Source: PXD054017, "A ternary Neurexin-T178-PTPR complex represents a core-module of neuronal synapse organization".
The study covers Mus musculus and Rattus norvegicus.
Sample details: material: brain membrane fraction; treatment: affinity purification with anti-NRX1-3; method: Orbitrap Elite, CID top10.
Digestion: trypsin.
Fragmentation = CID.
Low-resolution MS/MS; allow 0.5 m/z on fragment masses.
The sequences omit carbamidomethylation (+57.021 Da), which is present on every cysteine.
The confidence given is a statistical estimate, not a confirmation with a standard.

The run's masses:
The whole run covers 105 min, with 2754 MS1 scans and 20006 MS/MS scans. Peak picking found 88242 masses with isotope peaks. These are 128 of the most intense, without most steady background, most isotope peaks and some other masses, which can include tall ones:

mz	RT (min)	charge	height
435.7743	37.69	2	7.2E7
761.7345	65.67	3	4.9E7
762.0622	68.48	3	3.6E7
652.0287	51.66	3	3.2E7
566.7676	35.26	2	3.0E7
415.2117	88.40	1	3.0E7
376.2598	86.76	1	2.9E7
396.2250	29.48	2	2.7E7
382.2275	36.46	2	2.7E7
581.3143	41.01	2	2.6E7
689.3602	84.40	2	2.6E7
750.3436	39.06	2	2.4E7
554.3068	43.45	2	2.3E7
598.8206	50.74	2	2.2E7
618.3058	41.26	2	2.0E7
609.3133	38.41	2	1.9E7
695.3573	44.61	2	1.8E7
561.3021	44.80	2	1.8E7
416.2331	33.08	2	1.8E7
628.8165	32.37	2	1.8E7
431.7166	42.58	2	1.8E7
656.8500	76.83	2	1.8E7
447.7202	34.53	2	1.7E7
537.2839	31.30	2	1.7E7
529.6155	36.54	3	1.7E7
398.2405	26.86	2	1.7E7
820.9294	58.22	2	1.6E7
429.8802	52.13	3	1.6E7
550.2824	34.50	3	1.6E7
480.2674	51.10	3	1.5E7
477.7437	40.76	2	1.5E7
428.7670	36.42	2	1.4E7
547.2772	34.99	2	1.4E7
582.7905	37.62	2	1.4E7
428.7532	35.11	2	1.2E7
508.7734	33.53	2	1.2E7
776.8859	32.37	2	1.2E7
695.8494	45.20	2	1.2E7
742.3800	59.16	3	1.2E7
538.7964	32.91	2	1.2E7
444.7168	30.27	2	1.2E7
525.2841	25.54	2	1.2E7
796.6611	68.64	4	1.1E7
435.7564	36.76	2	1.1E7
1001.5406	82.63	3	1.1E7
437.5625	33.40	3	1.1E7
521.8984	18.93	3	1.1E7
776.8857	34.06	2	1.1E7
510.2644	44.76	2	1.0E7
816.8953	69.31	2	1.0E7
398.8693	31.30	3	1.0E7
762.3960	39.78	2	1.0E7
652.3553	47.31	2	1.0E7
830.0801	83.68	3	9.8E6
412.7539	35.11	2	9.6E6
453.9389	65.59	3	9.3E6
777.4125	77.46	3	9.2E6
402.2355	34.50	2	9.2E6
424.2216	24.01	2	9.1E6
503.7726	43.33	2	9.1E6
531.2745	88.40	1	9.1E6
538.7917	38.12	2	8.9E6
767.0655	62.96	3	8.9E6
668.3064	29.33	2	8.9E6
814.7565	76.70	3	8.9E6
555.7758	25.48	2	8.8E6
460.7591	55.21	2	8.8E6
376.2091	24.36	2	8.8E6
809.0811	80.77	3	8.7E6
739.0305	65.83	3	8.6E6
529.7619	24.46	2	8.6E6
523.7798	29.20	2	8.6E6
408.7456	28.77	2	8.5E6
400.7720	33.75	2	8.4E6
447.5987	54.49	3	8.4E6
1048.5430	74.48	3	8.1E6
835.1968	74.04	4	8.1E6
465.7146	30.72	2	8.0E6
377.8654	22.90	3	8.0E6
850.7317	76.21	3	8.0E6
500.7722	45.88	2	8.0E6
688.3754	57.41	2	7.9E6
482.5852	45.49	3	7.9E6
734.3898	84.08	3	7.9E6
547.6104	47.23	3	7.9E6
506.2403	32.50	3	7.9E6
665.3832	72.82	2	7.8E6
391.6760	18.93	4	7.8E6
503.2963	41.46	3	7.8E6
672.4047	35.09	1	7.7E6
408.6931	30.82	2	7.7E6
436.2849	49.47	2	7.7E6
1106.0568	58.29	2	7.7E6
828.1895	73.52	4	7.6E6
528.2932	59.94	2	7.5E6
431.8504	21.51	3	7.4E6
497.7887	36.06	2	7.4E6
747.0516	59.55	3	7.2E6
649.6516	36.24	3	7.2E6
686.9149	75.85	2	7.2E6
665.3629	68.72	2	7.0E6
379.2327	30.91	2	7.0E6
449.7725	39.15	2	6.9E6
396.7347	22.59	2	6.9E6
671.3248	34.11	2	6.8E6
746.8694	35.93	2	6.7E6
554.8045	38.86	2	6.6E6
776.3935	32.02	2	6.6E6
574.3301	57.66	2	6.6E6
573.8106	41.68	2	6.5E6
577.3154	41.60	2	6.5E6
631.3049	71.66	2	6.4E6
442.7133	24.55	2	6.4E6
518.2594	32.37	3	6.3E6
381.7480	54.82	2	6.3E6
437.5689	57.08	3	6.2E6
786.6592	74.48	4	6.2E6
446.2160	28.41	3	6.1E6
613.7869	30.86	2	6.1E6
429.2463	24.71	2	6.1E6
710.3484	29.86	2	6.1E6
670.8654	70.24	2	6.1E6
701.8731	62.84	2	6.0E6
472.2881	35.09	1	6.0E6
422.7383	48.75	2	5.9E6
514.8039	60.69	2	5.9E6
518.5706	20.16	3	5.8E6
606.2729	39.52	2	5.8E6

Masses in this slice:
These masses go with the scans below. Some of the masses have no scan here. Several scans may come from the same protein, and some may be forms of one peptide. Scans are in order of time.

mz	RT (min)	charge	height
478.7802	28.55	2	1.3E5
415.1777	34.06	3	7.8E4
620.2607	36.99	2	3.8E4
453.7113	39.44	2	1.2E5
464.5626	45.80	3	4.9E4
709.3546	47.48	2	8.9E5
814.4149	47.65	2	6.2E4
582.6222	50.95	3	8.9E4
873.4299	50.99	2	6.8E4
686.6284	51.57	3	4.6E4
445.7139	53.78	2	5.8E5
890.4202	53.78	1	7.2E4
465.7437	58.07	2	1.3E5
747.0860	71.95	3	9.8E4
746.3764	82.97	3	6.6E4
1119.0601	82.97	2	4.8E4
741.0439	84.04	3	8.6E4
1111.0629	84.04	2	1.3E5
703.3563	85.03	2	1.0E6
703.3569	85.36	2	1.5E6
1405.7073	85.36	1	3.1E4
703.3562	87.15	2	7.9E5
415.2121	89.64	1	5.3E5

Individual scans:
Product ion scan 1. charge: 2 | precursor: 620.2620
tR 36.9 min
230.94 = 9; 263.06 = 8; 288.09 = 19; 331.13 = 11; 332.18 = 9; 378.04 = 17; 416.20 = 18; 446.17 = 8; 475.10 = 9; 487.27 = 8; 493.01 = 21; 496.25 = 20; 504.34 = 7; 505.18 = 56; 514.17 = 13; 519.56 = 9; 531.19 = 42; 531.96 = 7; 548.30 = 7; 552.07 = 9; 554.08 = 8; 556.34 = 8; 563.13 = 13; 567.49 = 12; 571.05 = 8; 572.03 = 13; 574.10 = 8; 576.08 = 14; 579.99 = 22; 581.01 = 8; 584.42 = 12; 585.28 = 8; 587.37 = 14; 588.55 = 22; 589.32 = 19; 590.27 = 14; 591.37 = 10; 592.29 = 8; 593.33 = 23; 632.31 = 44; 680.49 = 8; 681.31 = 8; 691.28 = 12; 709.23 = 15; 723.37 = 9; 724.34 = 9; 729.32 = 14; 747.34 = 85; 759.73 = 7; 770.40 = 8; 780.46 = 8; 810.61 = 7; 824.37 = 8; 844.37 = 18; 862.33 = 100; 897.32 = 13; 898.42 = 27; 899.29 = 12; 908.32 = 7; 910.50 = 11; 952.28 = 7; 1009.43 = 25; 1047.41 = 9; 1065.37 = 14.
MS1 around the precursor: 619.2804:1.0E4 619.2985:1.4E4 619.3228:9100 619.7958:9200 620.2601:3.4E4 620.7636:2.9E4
Matched peaks: y(2) +LR 288.09 | y(3) +Q 416.20 | y(4) +D 531.19 | y(5) +T 632.31 | y(6) +D 747.34 | y(7) +D 862.33 | y(8) +F 1009.43 | y(8)²⁺ 505.18 | b(2) +DD 230.94 | b(3) +F 378.04 | b(4) +D 493.01 | b(6) +DT 709.23 | b(7) +D 824.37 | b(8) +Q 952.28 | b(9) +L 1065.37 | y(4)-NH3 514.17 | y(6)-H2O 729.32 | y(7)-H2O 844.37 | b(4)-H2O 475.10 | b(9)-H2O 1047.41
Ranking: {"DDFDDTDQLR": "near certain"}
Protein: NEDD4 family-interacting protein 1 (Ndfip1, Q8R0W6)

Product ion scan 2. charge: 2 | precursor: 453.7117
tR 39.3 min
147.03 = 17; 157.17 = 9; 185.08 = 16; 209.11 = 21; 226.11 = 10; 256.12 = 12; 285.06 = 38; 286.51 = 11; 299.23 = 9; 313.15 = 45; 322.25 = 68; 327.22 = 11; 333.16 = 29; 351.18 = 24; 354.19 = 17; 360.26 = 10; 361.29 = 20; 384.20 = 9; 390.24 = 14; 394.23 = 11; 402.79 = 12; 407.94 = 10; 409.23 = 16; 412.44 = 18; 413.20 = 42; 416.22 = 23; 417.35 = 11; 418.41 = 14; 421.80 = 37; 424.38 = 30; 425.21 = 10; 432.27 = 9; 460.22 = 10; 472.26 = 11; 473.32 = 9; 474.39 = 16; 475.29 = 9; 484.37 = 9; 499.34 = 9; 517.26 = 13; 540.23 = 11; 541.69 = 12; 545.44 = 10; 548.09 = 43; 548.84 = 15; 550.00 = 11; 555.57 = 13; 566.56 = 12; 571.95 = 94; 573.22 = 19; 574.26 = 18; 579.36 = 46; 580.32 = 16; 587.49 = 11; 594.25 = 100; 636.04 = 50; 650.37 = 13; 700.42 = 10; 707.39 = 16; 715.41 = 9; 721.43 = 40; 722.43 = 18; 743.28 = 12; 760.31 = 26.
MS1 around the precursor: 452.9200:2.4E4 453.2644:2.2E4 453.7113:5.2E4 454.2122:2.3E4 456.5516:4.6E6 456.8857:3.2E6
Matched peaks: y(1) +K 147.03 | y(2) +W 333.16 | y(3) +G 390.24 | y(5) +M[+15.9949]G 594.25 | y(6) +L 707.39 | y(6)²⁺ 354.19 | b(3) +[+27.9949]-GNL 313.15 | b(4) +M[+15.9949] 460.22 | b(5) +G 517.26 | b(7) +GW 760.31 | b(7)-NH3 743.28 | a(3) 285.06
Ranking: {"[+27.9949]-GNLM[+15.9949]GGWK": "very likely"}
Protein: Cerebellin-1 (Cbln1, Q9R171) (or a close relative)

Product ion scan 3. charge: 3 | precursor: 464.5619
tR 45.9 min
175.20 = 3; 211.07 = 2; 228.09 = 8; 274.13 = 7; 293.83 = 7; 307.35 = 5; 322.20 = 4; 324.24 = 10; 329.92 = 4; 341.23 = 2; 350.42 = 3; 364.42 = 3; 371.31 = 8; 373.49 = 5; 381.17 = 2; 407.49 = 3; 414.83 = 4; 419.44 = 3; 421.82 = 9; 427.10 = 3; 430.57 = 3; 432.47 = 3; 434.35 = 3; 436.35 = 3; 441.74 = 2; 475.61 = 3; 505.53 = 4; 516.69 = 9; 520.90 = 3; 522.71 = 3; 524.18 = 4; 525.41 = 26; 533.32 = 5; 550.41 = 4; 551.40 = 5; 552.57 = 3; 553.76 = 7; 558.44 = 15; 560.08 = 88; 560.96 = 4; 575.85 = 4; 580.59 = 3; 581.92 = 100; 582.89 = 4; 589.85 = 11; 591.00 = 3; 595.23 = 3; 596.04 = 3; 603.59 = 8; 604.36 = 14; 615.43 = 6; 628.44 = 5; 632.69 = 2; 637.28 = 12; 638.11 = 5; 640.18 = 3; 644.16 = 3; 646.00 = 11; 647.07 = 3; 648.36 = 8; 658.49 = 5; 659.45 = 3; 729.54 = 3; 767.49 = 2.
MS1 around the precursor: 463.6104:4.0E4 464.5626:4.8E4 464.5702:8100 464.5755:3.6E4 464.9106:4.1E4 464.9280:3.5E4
Matched peaks: -
Ranking: no peptide assigned

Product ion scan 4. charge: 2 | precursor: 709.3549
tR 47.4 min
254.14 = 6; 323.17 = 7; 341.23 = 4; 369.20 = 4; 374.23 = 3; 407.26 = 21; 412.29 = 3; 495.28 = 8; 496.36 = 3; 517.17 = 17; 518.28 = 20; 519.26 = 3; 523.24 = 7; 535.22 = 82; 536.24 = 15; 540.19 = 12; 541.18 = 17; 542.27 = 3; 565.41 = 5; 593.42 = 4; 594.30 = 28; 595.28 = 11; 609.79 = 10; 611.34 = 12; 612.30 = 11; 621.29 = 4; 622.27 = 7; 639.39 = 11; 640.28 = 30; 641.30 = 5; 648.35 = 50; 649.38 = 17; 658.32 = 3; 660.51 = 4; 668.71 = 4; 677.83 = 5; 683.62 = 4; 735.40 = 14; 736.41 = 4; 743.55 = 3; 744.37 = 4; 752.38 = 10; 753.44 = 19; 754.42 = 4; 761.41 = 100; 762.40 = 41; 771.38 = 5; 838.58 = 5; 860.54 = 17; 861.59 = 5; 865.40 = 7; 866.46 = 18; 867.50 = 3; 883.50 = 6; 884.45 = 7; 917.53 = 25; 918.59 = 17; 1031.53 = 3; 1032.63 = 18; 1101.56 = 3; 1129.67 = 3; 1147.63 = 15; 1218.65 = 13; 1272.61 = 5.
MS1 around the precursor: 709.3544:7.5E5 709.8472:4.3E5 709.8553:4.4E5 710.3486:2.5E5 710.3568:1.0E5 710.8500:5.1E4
Matched peaks: y(3) +MEK 407.26 | y(4) +Q 535.22 | y(5) +I 648.35 | y(6) +L 761.41 | y(7) +V 860.54 | y(8) +G 917.53 | y(9) +N 1031.53 | y(11)²⁺ +AS[+27.9949] 609.79 | b(9) 883.50 | y(4)-H2O 517.17 | y(4)-NH3 518.28 | y(6)-H2O 743.55 | y(6)-NH3 744.37 | b(3)-H2O 254.14 | b(4)-H2O 369.20 | b(6)-H2O 540.19 | b(6)-NH3 541.18 | b(7)-NH3 640.28 | b(8)-H2O 752.38 | b(8)-NH3 753.44 | b(9)-H2O 865.40 | b(9)-NH3 866.46 | y(4)-NH3 iso1 519.26 | y(4) iso1 536.24 | b(6)-NH3 iso1 542.27 | b(7)-NH3 iso1 641.30 | y(5) iso1 649.38 | b(8)-NH3 iso1 754.42 | y(6) iso1 762.40 | y(7) iso1 861.59 | b(9)-NH3 iso1 867.50 | y(8) iso1 918.59
Ranking: {"EAAS[+27.9949]NGVLIQMEK": "toss-up", "[+27.9949]-EAASNGVLIQMEK": "toss-up"}
Protein: Cerebellin-1 (Cbln1, Q9R171)

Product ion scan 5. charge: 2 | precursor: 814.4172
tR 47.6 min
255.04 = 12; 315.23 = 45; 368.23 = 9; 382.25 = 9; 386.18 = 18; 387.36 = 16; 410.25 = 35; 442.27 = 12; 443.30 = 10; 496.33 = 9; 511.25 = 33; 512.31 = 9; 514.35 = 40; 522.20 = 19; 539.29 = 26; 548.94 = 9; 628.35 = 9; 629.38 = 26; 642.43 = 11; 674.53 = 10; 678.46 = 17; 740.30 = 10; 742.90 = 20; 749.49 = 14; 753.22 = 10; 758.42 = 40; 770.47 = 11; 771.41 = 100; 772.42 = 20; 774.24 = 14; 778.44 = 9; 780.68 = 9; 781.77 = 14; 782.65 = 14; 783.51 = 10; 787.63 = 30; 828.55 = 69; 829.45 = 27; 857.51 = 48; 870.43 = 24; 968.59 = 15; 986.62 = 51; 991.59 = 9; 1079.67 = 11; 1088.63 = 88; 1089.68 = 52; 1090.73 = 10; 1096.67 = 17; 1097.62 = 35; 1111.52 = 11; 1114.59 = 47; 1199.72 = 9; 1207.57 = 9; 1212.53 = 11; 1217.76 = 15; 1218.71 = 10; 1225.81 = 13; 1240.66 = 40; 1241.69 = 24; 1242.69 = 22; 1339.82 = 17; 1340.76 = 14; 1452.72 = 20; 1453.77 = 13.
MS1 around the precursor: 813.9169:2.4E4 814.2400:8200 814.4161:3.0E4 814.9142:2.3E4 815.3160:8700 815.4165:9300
Matched peaks: y(3) +PAK 315.23 | y(4) +K 443.30 | y(5) +A 514.35 | y(6) +D 629.38 | y(7) +E 758.42 | y(8) +V 857.51 | y(9) +E 986.62 | y(10) +Q 1114.59 | y(11) +Q 1242.69 | y(12)²⁺ +L 678.46 | y(13)²⁺ +E 742.90 | b(3) +[+42.0106]-TEL 386.18 | b(5) +QQ 642.43 | b(6) +E 771.41 | b(7) +V 870.43 | b(2)-H2O 255.04 | b(3)-H2O 368.23 | y(5)-H2O or b(4)-H2O 496.33 | b(6) iso1 772.42
Ranking: {"[+42.0106]-TELQQEVEDAKPAK": "near certain"}
Protein: GRAM domain-containing protein (Gramd2b, Q9D318)

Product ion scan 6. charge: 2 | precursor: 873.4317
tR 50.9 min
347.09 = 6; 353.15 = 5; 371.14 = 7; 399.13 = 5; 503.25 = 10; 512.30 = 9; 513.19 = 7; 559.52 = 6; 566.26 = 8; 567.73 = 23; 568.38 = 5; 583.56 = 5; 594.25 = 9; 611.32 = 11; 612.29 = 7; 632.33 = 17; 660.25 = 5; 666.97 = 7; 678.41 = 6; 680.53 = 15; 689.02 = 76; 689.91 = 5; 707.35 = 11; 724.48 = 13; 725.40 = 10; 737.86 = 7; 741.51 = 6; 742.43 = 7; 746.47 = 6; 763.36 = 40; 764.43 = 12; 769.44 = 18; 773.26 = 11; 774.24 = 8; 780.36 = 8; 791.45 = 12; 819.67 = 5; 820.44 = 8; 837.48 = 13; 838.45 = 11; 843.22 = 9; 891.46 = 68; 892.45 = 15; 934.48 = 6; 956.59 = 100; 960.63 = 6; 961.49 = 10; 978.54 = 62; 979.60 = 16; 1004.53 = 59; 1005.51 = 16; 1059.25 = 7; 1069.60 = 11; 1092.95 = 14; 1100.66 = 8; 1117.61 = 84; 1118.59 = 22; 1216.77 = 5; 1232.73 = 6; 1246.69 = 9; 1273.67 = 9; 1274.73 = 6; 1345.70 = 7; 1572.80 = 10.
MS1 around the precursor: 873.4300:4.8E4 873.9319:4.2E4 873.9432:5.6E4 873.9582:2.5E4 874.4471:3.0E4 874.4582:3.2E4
Matched peaks: y(3) +GDR 347.09 | y(4) +K[+27.9949] 503.25 | y(5) +E 632.33 | y(6) +M 763.36 | y(7) +Q 891.46 | y(8) +I 1004.53 | y(9) +L 1117.61 | y(9)²⁺ 559.52 | y(10) +V 1216.77 | y(11) +G 1273.67 | y(13)²⁺ +SN 737.86 | b(8) 742.43 | y(6)-NH3 746.47 | y(9)-NH3 1100.66 | b(6)-H2O 512.30 | b(7)-H2O 611.32 | b(8)-H2O 724.48 | b(9)-H2O 837.48 | y(6) iso1 764.43 | y(7) iso1 892.45 | y(8) iso1 1005.51 | y(9) iso1 1118.59 | y(11) iso1 1274.73
Ranking: {"EAASNGVLIQMEK[+27.9949]GDR": "very likely"}
Protein: Cerebellin-1 (Cbln1, Q9R171)

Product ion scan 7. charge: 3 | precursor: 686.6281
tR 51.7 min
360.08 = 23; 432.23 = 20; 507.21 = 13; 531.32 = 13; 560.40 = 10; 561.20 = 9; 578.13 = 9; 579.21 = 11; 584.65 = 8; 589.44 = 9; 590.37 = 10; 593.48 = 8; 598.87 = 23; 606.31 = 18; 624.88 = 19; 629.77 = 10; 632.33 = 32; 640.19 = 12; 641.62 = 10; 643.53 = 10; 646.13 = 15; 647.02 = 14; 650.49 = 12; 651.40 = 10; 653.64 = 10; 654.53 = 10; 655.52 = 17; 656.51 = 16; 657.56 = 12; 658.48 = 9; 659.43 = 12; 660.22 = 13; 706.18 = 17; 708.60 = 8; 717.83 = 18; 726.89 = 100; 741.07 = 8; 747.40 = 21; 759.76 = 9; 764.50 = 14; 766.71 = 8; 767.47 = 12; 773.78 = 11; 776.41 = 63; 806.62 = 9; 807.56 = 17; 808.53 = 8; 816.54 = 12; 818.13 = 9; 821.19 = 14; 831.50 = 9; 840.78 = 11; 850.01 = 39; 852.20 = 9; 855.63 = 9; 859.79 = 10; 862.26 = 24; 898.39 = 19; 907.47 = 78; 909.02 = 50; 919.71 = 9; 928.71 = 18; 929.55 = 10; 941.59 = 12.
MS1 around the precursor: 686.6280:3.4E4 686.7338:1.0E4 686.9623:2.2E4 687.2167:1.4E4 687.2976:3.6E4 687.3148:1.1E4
Against scan 1, the neutral mass is about 818.35 Da heavier. The peaks in common include scan 1's y(4), y(5) and y(6).
Matched peaks: y(4) 531.32 | y(5) +T 632.33 | y(6) +D 747.40 | y(12)²⁺ 726.89 | y(13)²⁺ +V 776.41 | y(14)²⁺ +F 850.01 | y(15)²⁺ +D 907.47 | b(3) +DED 360.08 | b(4) +F 507.21 | b(5) +V 606.31 | b(10)²⁺ 598.87 | b(13)²⁺ +DDT 764.50
Ranking: {"DEDFVGRDDFDDTDQLR": "near certain"}
Protein: NEDD4 family-interacting protein 1 (Ndfip1, Q8R0W6)

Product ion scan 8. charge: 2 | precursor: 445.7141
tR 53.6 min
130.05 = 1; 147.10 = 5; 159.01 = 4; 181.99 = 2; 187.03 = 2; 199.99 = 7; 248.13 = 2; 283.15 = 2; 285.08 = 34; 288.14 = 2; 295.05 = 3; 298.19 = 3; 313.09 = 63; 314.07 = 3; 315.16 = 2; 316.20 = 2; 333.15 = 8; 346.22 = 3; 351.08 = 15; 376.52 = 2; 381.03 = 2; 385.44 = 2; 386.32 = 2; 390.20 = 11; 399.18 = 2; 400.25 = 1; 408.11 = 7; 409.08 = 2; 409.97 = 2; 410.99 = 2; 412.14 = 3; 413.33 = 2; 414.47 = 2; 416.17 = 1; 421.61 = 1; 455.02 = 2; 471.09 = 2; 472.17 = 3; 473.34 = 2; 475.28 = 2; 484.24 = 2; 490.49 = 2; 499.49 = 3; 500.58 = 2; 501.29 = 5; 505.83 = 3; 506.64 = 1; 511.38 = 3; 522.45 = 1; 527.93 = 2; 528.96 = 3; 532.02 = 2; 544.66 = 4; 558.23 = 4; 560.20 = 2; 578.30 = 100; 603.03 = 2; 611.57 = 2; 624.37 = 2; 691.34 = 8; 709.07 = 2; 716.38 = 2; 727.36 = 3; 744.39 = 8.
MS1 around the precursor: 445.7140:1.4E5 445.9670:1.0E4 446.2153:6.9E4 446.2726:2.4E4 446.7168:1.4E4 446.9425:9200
Relative to scan 2, the neutral mass is about 16.00 Da lighter. The peaks in common include scan 2's b(3), y(1), y(2) and y(3). Shifted by that mass, divided by the ion's charge: that scan's b(5) to 501.29, b(7) to 744.39, y(5) to 578.30, y(6) to 691.34, y(6)²⁺ to 346.22.
Matched peaks: y(1) +K 147.10 | y(2) +W 333.15 | y(3) +G 390.20 | y(5) +MG 578.30 | y(6) +L 691.34 | y(6)²⁺ 346.22 | b(2) +[+27.9949]-GN 199.99 | b(3) +L 313.09 | b(5) +MG 501.29 | b(6) +G 558.23 | b(7) +W 744.39 | b(2)-H2O 181.99 | b(3)-H2O 295.05 | b(7)-NH3 727.36 | a(3) 285.08 | immonium W 159.01
Ranking: {"[+27.9949]-GNLMGGWK": "very likely"}
Protein: Cerebellin-1 (Cbln1, Q9R171) (or a close relative)

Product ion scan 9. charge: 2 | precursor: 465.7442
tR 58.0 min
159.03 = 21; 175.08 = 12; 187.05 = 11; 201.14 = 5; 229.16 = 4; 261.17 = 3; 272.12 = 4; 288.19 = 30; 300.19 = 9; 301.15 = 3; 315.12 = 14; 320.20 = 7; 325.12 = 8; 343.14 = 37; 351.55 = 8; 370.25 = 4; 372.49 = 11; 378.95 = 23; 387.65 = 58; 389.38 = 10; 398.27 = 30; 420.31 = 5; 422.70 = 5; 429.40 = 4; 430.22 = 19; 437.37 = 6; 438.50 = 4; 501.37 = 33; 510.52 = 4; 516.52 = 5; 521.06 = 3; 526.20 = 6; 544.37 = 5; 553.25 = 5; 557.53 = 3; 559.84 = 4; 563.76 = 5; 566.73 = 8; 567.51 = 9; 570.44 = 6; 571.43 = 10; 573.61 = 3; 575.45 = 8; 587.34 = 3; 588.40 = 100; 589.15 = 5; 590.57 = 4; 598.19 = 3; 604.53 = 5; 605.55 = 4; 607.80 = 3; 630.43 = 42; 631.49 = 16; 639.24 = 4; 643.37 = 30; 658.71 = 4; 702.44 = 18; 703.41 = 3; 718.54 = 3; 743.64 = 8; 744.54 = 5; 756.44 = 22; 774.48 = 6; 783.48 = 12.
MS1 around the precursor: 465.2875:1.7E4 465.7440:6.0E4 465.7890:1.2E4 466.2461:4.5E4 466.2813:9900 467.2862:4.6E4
Matched peaks: -
Ranking: no reliable match

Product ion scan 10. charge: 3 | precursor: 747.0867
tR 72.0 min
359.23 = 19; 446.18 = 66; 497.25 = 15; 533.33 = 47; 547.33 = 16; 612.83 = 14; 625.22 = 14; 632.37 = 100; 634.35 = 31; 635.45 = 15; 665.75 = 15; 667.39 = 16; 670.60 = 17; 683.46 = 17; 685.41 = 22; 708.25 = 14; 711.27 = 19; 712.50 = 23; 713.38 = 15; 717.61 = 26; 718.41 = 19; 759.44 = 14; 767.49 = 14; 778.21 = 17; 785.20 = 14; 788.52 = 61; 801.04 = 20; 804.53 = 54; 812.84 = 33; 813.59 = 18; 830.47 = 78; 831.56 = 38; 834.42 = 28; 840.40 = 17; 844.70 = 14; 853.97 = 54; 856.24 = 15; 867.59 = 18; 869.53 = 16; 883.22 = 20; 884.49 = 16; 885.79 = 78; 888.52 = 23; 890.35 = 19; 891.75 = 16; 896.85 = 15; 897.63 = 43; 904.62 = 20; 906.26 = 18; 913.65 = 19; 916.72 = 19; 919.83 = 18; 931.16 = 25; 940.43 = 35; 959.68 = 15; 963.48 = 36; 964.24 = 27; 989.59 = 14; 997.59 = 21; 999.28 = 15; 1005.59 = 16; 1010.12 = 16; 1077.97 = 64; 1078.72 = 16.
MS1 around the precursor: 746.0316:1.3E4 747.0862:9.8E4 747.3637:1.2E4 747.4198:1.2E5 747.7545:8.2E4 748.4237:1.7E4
Matched peaks: y(3) +PSR 359.23 | y(4) +S 446.18 | y(5) +S 533.33 | y(6) +V 632.37 | y(8) +GV 788.52 | y(15)²⁺ 778.21 | y(16)²⁺ +L 834.42 | b(8) 685.41 | b(10) +AQ 884.49 | b(17)²⁺ 804.53 | b(18)²⁺ +V 853.97 | b(19)²⁺ +S 897.63 | b(21)²⁺ +SP 989.59 | b(8)-H2O 667.39 | b(15)-H2O²⁺ 717.61 | b(13)²⁺ or y(12)-H2O²⁺ 612.83 | b(11) or y(10)-H2O 997.59
Ranking: {"ALAGATSLAQLNLNLGVVSSPSR": "very likely"}
Protein: Leucine-rich repeat-containing protein 73 (Lrrc73, Q587K4, Rattus norvegicus)

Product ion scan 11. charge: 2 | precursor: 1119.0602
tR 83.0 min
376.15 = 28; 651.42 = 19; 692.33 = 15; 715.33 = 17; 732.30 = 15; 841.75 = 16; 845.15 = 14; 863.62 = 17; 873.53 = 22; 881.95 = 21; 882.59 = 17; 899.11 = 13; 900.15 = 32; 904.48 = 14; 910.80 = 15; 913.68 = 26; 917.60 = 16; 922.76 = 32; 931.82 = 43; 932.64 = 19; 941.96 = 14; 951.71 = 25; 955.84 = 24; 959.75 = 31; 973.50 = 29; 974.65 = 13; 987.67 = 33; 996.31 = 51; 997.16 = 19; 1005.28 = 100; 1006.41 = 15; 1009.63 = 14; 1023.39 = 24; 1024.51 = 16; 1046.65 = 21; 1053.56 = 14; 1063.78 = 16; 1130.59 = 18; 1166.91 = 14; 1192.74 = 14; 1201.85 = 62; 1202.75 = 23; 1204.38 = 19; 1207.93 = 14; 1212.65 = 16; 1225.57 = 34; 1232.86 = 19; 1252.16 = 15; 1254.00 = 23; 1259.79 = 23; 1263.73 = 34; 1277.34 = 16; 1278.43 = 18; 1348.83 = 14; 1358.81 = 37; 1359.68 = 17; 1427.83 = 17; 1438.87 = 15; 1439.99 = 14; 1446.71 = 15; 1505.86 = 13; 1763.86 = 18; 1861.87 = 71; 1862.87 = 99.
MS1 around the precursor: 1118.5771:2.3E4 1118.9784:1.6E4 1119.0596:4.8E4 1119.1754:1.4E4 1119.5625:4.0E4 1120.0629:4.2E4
Matched peaks: y(3) +FPL 376.15 | y(13) 1505.86 | b(7) 732.30 | b(9) +KY 1023.39 | b(12) +STF 1358.81 | b(16)²⁺ 881.95 | b(17) +V 1861.87 | b(17)²⁺ 931.82 | b(19)²⁺ +FP 1053.56 | b(7)-NH3 715.33 | b(9)-H2O or b(18)²⁺ 1005.28 | b(9) iso1 1024.51 | b(12) iso1 1359.68 | b(17) iso1 1862.87
Ranking: {"GNLM[+15.9949]GGWKYSTFSGFLVFPL": "very likely"}
Protein: Cerebellin-1 (Cbln1, Q9R171) (or a close relative)

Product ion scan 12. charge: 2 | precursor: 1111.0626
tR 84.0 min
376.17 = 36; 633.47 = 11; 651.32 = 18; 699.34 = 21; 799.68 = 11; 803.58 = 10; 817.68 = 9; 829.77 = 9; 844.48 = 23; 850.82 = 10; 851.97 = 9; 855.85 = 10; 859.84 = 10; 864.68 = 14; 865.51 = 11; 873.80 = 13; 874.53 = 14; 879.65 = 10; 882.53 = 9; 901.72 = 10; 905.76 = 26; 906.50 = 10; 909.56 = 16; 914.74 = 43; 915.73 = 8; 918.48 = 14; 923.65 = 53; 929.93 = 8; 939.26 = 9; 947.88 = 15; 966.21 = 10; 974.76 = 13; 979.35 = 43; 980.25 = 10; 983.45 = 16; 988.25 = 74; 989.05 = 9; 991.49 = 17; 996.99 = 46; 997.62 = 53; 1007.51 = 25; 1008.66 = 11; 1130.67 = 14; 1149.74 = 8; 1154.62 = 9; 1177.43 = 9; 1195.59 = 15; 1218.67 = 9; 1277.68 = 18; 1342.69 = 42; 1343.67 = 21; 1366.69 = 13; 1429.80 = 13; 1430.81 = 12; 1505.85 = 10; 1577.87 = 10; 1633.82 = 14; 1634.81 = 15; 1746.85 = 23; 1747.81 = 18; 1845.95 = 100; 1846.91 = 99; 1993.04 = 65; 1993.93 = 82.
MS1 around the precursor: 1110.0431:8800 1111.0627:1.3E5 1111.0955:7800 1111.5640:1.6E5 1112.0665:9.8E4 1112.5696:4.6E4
Against scan 11, the neutral mass is about 16.00 Da lighter. Shared peaks include that scan's y(3) and y(13). Moved by the same mass, divided by the ion's charge: that scan's b(9) to 1007.51, b(12) to 1342.69, b(17) to 1845.95, b(17)²⁺ to 923.65.
Matched peaks: y(3) +FPL 376.17 | y(8) 879.65 | y(13) 1505.85 | b(8) 844.48 | b(9) +Y 1007.51 | b(11) +ST 1195.59 | b(12) +F 1342.69 | b(13) +S 1429.80 | b(15) +GF 1633.82 | b(16) +L 1746.85 | b(17) +V 1845.95 | b(17)²⁺ 923.65 | b(18) +F 1993.04 | b(18)²⁺ 996.99 | b(7)-NH3 699.34 | b(9) iso1 1008.66 | b(12) iso1 1343.67 | b(13) iso1 1430.81 | b(15) iso1 1634.81 | b(16) iso1 1747.81 | b(17) iso1 1846.91 | b(18) iso1 1993.93
Ranking: {"GNLMGGWKYSTFSGFLVFPL": "near certain"}
Protein: Cerebellin-1 (Cbln1, Q9R171) (or a close relative)

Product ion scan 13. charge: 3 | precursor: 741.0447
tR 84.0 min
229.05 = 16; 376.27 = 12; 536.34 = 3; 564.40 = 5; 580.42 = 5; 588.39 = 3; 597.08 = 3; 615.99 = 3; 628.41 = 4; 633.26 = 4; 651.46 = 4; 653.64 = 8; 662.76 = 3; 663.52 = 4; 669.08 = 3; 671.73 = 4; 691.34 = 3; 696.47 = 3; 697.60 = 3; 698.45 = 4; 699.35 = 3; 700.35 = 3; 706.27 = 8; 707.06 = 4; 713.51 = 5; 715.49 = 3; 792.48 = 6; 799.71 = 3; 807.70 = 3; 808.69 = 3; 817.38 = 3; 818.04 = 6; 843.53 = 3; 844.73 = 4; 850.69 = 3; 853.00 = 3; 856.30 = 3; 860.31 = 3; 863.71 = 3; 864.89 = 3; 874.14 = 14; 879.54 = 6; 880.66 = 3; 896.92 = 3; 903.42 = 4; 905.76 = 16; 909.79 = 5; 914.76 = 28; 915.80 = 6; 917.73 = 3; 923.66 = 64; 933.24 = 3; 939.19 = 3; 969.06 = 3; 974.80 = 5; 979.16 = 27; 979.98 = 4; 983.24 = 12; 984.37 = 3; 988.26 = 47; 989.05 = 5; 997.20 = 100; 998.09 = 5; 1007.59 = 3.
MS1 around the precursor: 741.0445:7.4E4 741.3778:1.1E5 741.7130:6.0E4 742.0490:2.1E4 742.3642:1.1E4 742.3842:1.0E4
Same neutral mass as scan 12, at another charge and at about the same time. Shared peaks include scan 12's b(9), b(17)²⁺, b(18)²⁺, y(3) and y(8).
Matched peaks: y(2) +PL 229.05 | y(3) +F 376.27 | y(5) +LV 588.39 | y(7) +GF 792.48 | y(8) +S 879.54 | y(17)²⁺ 969.06 | b(9) 1007.59 | b(16)²⁺ 874.14 | b(17)²⁺ +V 923.66 | b(18)²⁺ +F 997.20 | b(17)-H2O²⁺ 914.76 | b(18)-H2O²⁺ 988.26 | y(8) iso1 880.66
Ranking: {"GNLMGGWKYSTFSGFLVFPL": "near certain"}
Protein: Cerebellin-1 (Cbln1, Q9R171) (or a close relative)

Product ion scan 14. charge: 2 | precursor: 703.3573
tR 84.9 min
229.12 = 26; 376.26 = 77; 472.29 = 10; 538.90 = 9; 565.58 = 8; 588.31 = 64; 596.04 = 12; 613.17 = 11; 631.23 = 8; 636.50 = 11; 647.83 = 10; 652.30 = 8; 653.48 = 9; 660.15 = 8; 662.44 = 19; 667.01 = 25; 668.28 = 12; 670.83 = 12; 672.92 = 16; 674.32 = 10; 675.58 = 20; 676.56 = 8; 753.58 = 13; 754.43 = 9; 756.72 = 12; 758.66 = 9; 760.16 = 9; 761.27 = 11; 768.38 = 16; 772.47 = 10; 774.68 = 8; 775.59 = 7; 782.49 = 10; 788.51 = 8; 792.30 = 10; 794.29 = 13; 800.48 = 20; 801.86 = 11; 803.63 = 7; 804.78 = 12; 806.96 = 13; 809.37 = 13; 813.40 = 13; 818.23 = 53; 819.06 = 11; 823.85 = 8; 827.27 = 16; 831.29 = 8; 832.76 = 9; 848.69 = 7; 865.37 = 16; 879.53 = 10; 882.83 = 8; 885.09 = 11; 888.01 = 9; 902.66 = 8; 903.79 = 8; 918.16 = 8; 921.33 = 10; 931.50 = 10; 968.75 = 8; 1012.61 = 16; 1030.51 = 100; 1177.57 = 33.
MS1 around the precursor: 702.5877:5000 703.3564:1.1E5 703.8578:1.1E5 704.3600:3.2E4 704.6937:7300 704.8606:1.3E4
Matched peaks: y(2) +PL 229.12 | y(3) +F 376.26 | y(5) +LV 588.31 | y(7) +GF 792.30 | y(8) +S 879.53 | b(7) 818.23 | b(8) +L 931.50 | b(9) +V 1030.51 | b(10) +F 1177.57 | b(7) iso1 819.06
Ranking: {"[+27.9949]-YSTFSGFLVFPL": "toss-up", "YS[+27.9949]TFSGFLVFPL": "long shot", "YST[+27.9949]FSGFLVFPL": "long shot"}
Protein: Cerebellin-1 (Cbln1, Q9R171) (or a close relative)

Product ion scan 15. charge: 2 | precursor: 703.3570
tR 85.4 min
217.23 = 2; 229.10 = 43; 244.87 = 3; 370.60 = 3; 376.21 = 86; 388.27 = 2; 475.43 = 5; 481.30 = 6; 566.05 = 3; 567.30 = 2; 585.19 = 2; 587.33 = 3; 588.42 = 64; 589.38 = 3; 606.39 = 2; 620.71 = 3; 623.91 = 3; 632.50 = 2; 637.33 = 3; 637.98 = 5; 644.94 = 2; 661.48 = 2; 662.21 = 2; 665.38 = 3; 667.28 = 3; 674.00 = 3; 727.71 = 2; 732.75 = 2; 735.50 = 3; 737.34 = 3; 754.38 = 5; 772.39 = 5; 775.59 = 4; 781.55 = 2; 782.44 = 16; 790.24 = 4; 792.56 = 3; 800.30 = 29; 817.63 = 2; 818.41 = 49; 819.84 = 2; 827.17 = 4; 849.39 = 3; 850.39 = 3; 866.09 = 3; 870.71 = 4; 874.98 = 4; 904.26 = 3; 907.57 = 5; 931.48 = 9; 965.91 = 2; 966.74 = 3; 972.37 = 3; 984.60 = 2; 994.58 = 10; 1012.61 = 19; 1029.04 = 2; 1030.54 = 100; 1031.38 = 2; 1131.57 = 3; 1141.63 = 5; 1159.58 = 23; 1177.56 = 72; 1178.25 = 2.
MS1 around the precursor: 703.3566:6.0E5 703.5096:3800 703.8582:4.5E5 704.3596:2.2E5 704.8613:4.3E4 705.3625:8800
Compared with scan 12, the neutral mass is about 815.41 Da lighter. Shared peaks include scan 12's y(3). Shifted by that mass: scan 12's b(15) to 818.41 (b(7) here), b(16) to 931.48 (b(8) here), b(17) to 1030.54 (b(9) here), b(18) to 1177.56 (b(10) here).
Matched peaks: y(2) +PL 229.10 | y(3) +F 376.21 | y(4) +V 475.43 | y(5) +L 588.42 | y(6) +F 735.50 | y(7) +G 792.56 | y(8) +S[+27.9949] 907.57 | b(7) 818.41 | b(8) +L 931.48 | b(9) +V 1030.54 | b(10) +F 1177.56 | b(4)-H2O 481.30 | b(7)-H2O 800.30 | b(9)-H2O 1012.61 | b(10)-H2O 1159.58 | y(5) iso1 589.38 | b(9) iso1 1031.38
Ranking: {"YSTFS[+27.9949]GFLVFPL": "very likely"}
Protein: Cerebellin-1 (Cbln1, Q9R171) (or a close relative)

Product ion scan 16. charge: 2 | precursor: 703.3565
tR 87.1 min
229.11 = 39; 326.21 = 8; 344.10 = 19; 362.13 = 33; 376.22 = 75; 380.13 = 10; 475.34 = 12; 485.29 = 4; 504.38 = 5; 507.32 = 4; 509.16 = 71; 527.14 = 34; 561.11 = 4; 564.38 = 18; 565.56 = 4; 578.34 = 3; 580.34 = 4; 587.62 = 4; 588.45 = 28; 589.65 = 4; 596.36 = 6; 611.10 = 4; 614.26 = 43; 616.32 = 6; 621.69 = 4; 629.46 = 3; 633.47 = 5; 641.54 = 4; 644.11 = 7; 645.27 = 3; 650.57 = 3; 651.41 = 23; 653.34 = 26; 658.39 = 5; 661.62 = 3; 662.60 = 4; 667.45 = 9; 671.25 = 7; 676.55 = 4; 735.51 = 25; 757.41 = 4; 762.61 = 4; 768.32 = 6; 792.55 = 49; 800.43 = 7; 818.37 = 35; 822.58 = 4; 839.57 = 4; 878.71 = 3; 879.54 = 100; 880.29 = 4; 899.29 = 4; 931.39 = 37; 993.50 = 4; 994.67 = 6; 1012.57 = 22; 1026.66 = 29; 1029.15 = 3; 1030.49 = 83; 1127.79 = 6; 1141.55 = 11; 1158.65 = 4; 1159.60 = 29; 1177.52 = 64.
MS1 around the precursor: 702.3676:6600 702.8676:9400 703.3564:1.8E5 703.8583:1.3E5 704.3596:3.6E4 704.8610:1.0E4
Same precursor as scan 15, but 2 min later. A modification may sit on another residue here, which would move the fragments between the two sites. The peaks in common include that scan's b(9), b(10), y(2), y(3), y(4), y(5), y(6) and y(7).
Matched peaks: y(2) +PL 229.11 | y(3) +F 376.22 | y(4) +V 475.34 | y(5) +L 588.45 | y(6) +F 735.51 | y(7) +G 792.55 | y(8) +S 879.54 | y(9) +F 1026.66 | b(3) +[+27.9949]-YST 380.13 | b(4) +F 527.14 | b(5) +S 614.26 | b(6) +G 671.25 | b(7) +F 818.37 | b(8) +L 931.39 | b(9) +V 1030.49 | b(10) +F 1177.52 | b(3)-H2O 362.13 | b(4)-H2O 509.16 | b(5)-H2O 596.36 | b(6)-H2O 653.34 | b(7)-H2O 800.43 | b(9)-H2O 1012.57 | b(10)-H2O 1159.60
Ranking: {"[+27.9949]-YSTFSGFLVFPL": "likely", "YS[+27.9949]TFSGFLVFPL": "long shot"}
Protein: Cerebellin-1 (Cbln1, Q9R171) (or a close relative)

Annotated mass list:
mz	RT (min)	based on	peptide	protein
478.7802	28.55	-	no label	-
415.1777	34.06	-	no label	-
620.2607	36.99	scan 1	DDFDDTDQLR	Ndfip1
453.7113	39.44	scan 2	[+27.9949]-GNLM[+15.9949]GGWK	Cbln1 (or a close relative)
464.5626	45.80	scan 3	no label	-
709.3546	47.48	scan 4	EAAS[+27.9949]NGVLIQMEK (site uncertain)	Cbln1
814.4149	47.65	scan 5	[+42.0106]-TELQQEVEDAKPAK	Gramd2b
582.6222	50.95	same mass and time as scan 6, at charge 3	EAASNGVLIQMEK[+27.9949]GDR	Cbln1
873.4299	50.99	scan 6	EAASNGVLIQMEK[+27.9949]GDR	Cbln1
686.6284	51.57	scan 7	DEDFVGRDDFDDTDQLR	Ndfip1
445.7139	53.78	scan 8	[+27.9949]-GNLMGGWK	Cbln1 (or a close relative)
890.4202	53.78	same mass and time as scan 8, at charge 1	[+27.9949]-GNLMGGWK	Cbln1 (or a close relative)
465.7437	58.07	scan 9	no label	-
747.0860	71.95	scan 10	ALAGATSLAQLNLNLGVVSSPSR	Lrrc73
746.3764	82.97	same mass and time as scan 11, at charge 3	GNLM[+15.9949]GGWKYSTFSGFLVFPL	Cbln1 (or a close relative)
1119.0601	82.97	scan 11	GNLM[+15.9949]GGWKYSTFSGFLVFPL	Cbln1 (or a close relative)
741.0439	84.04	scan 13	GNLMGGWKYSTFSGFLVFPL	Cbln1 (or a close relative)
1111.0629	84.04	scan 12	GNLMGGWKYSTFSGFLVFPL	Cbln1 (or a close relative)
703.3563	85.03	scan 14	[+27.9949]-YSTFSGFLVFPL (site uncertain)	Cbln1 (or a close relative)
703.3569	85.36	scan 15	YSTFS[+27.9949]GFLVFPL	Cbln1 (or a close relative)
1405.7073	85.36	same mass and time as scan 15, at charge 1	YSTFS[+27.9949]GFLVFPL	Cbln1 (or a close relative)
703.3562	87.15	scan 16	[+27.9949]-YSTFSGFLVFPL (site uncertain)	Cbln1 (or a close relative)
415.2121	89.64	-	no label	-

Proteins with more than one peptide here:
- Scans 1 and 7: 2 peptides of NEDD4 family-interacting protein 1 (Ndfip1, Q8R0W6). These scans cover residues 95-111 of its 221 residues.
- Scans 2, 4, 6, 8, 11, 12, 13, 14, 15 and 16: 5 peptides of Cerebellin-1 (Cbln1, Q9R171). These scans cover residues 151-166 and 174-193 of its 193 residues. 3 of the peptides could also come from a close relative.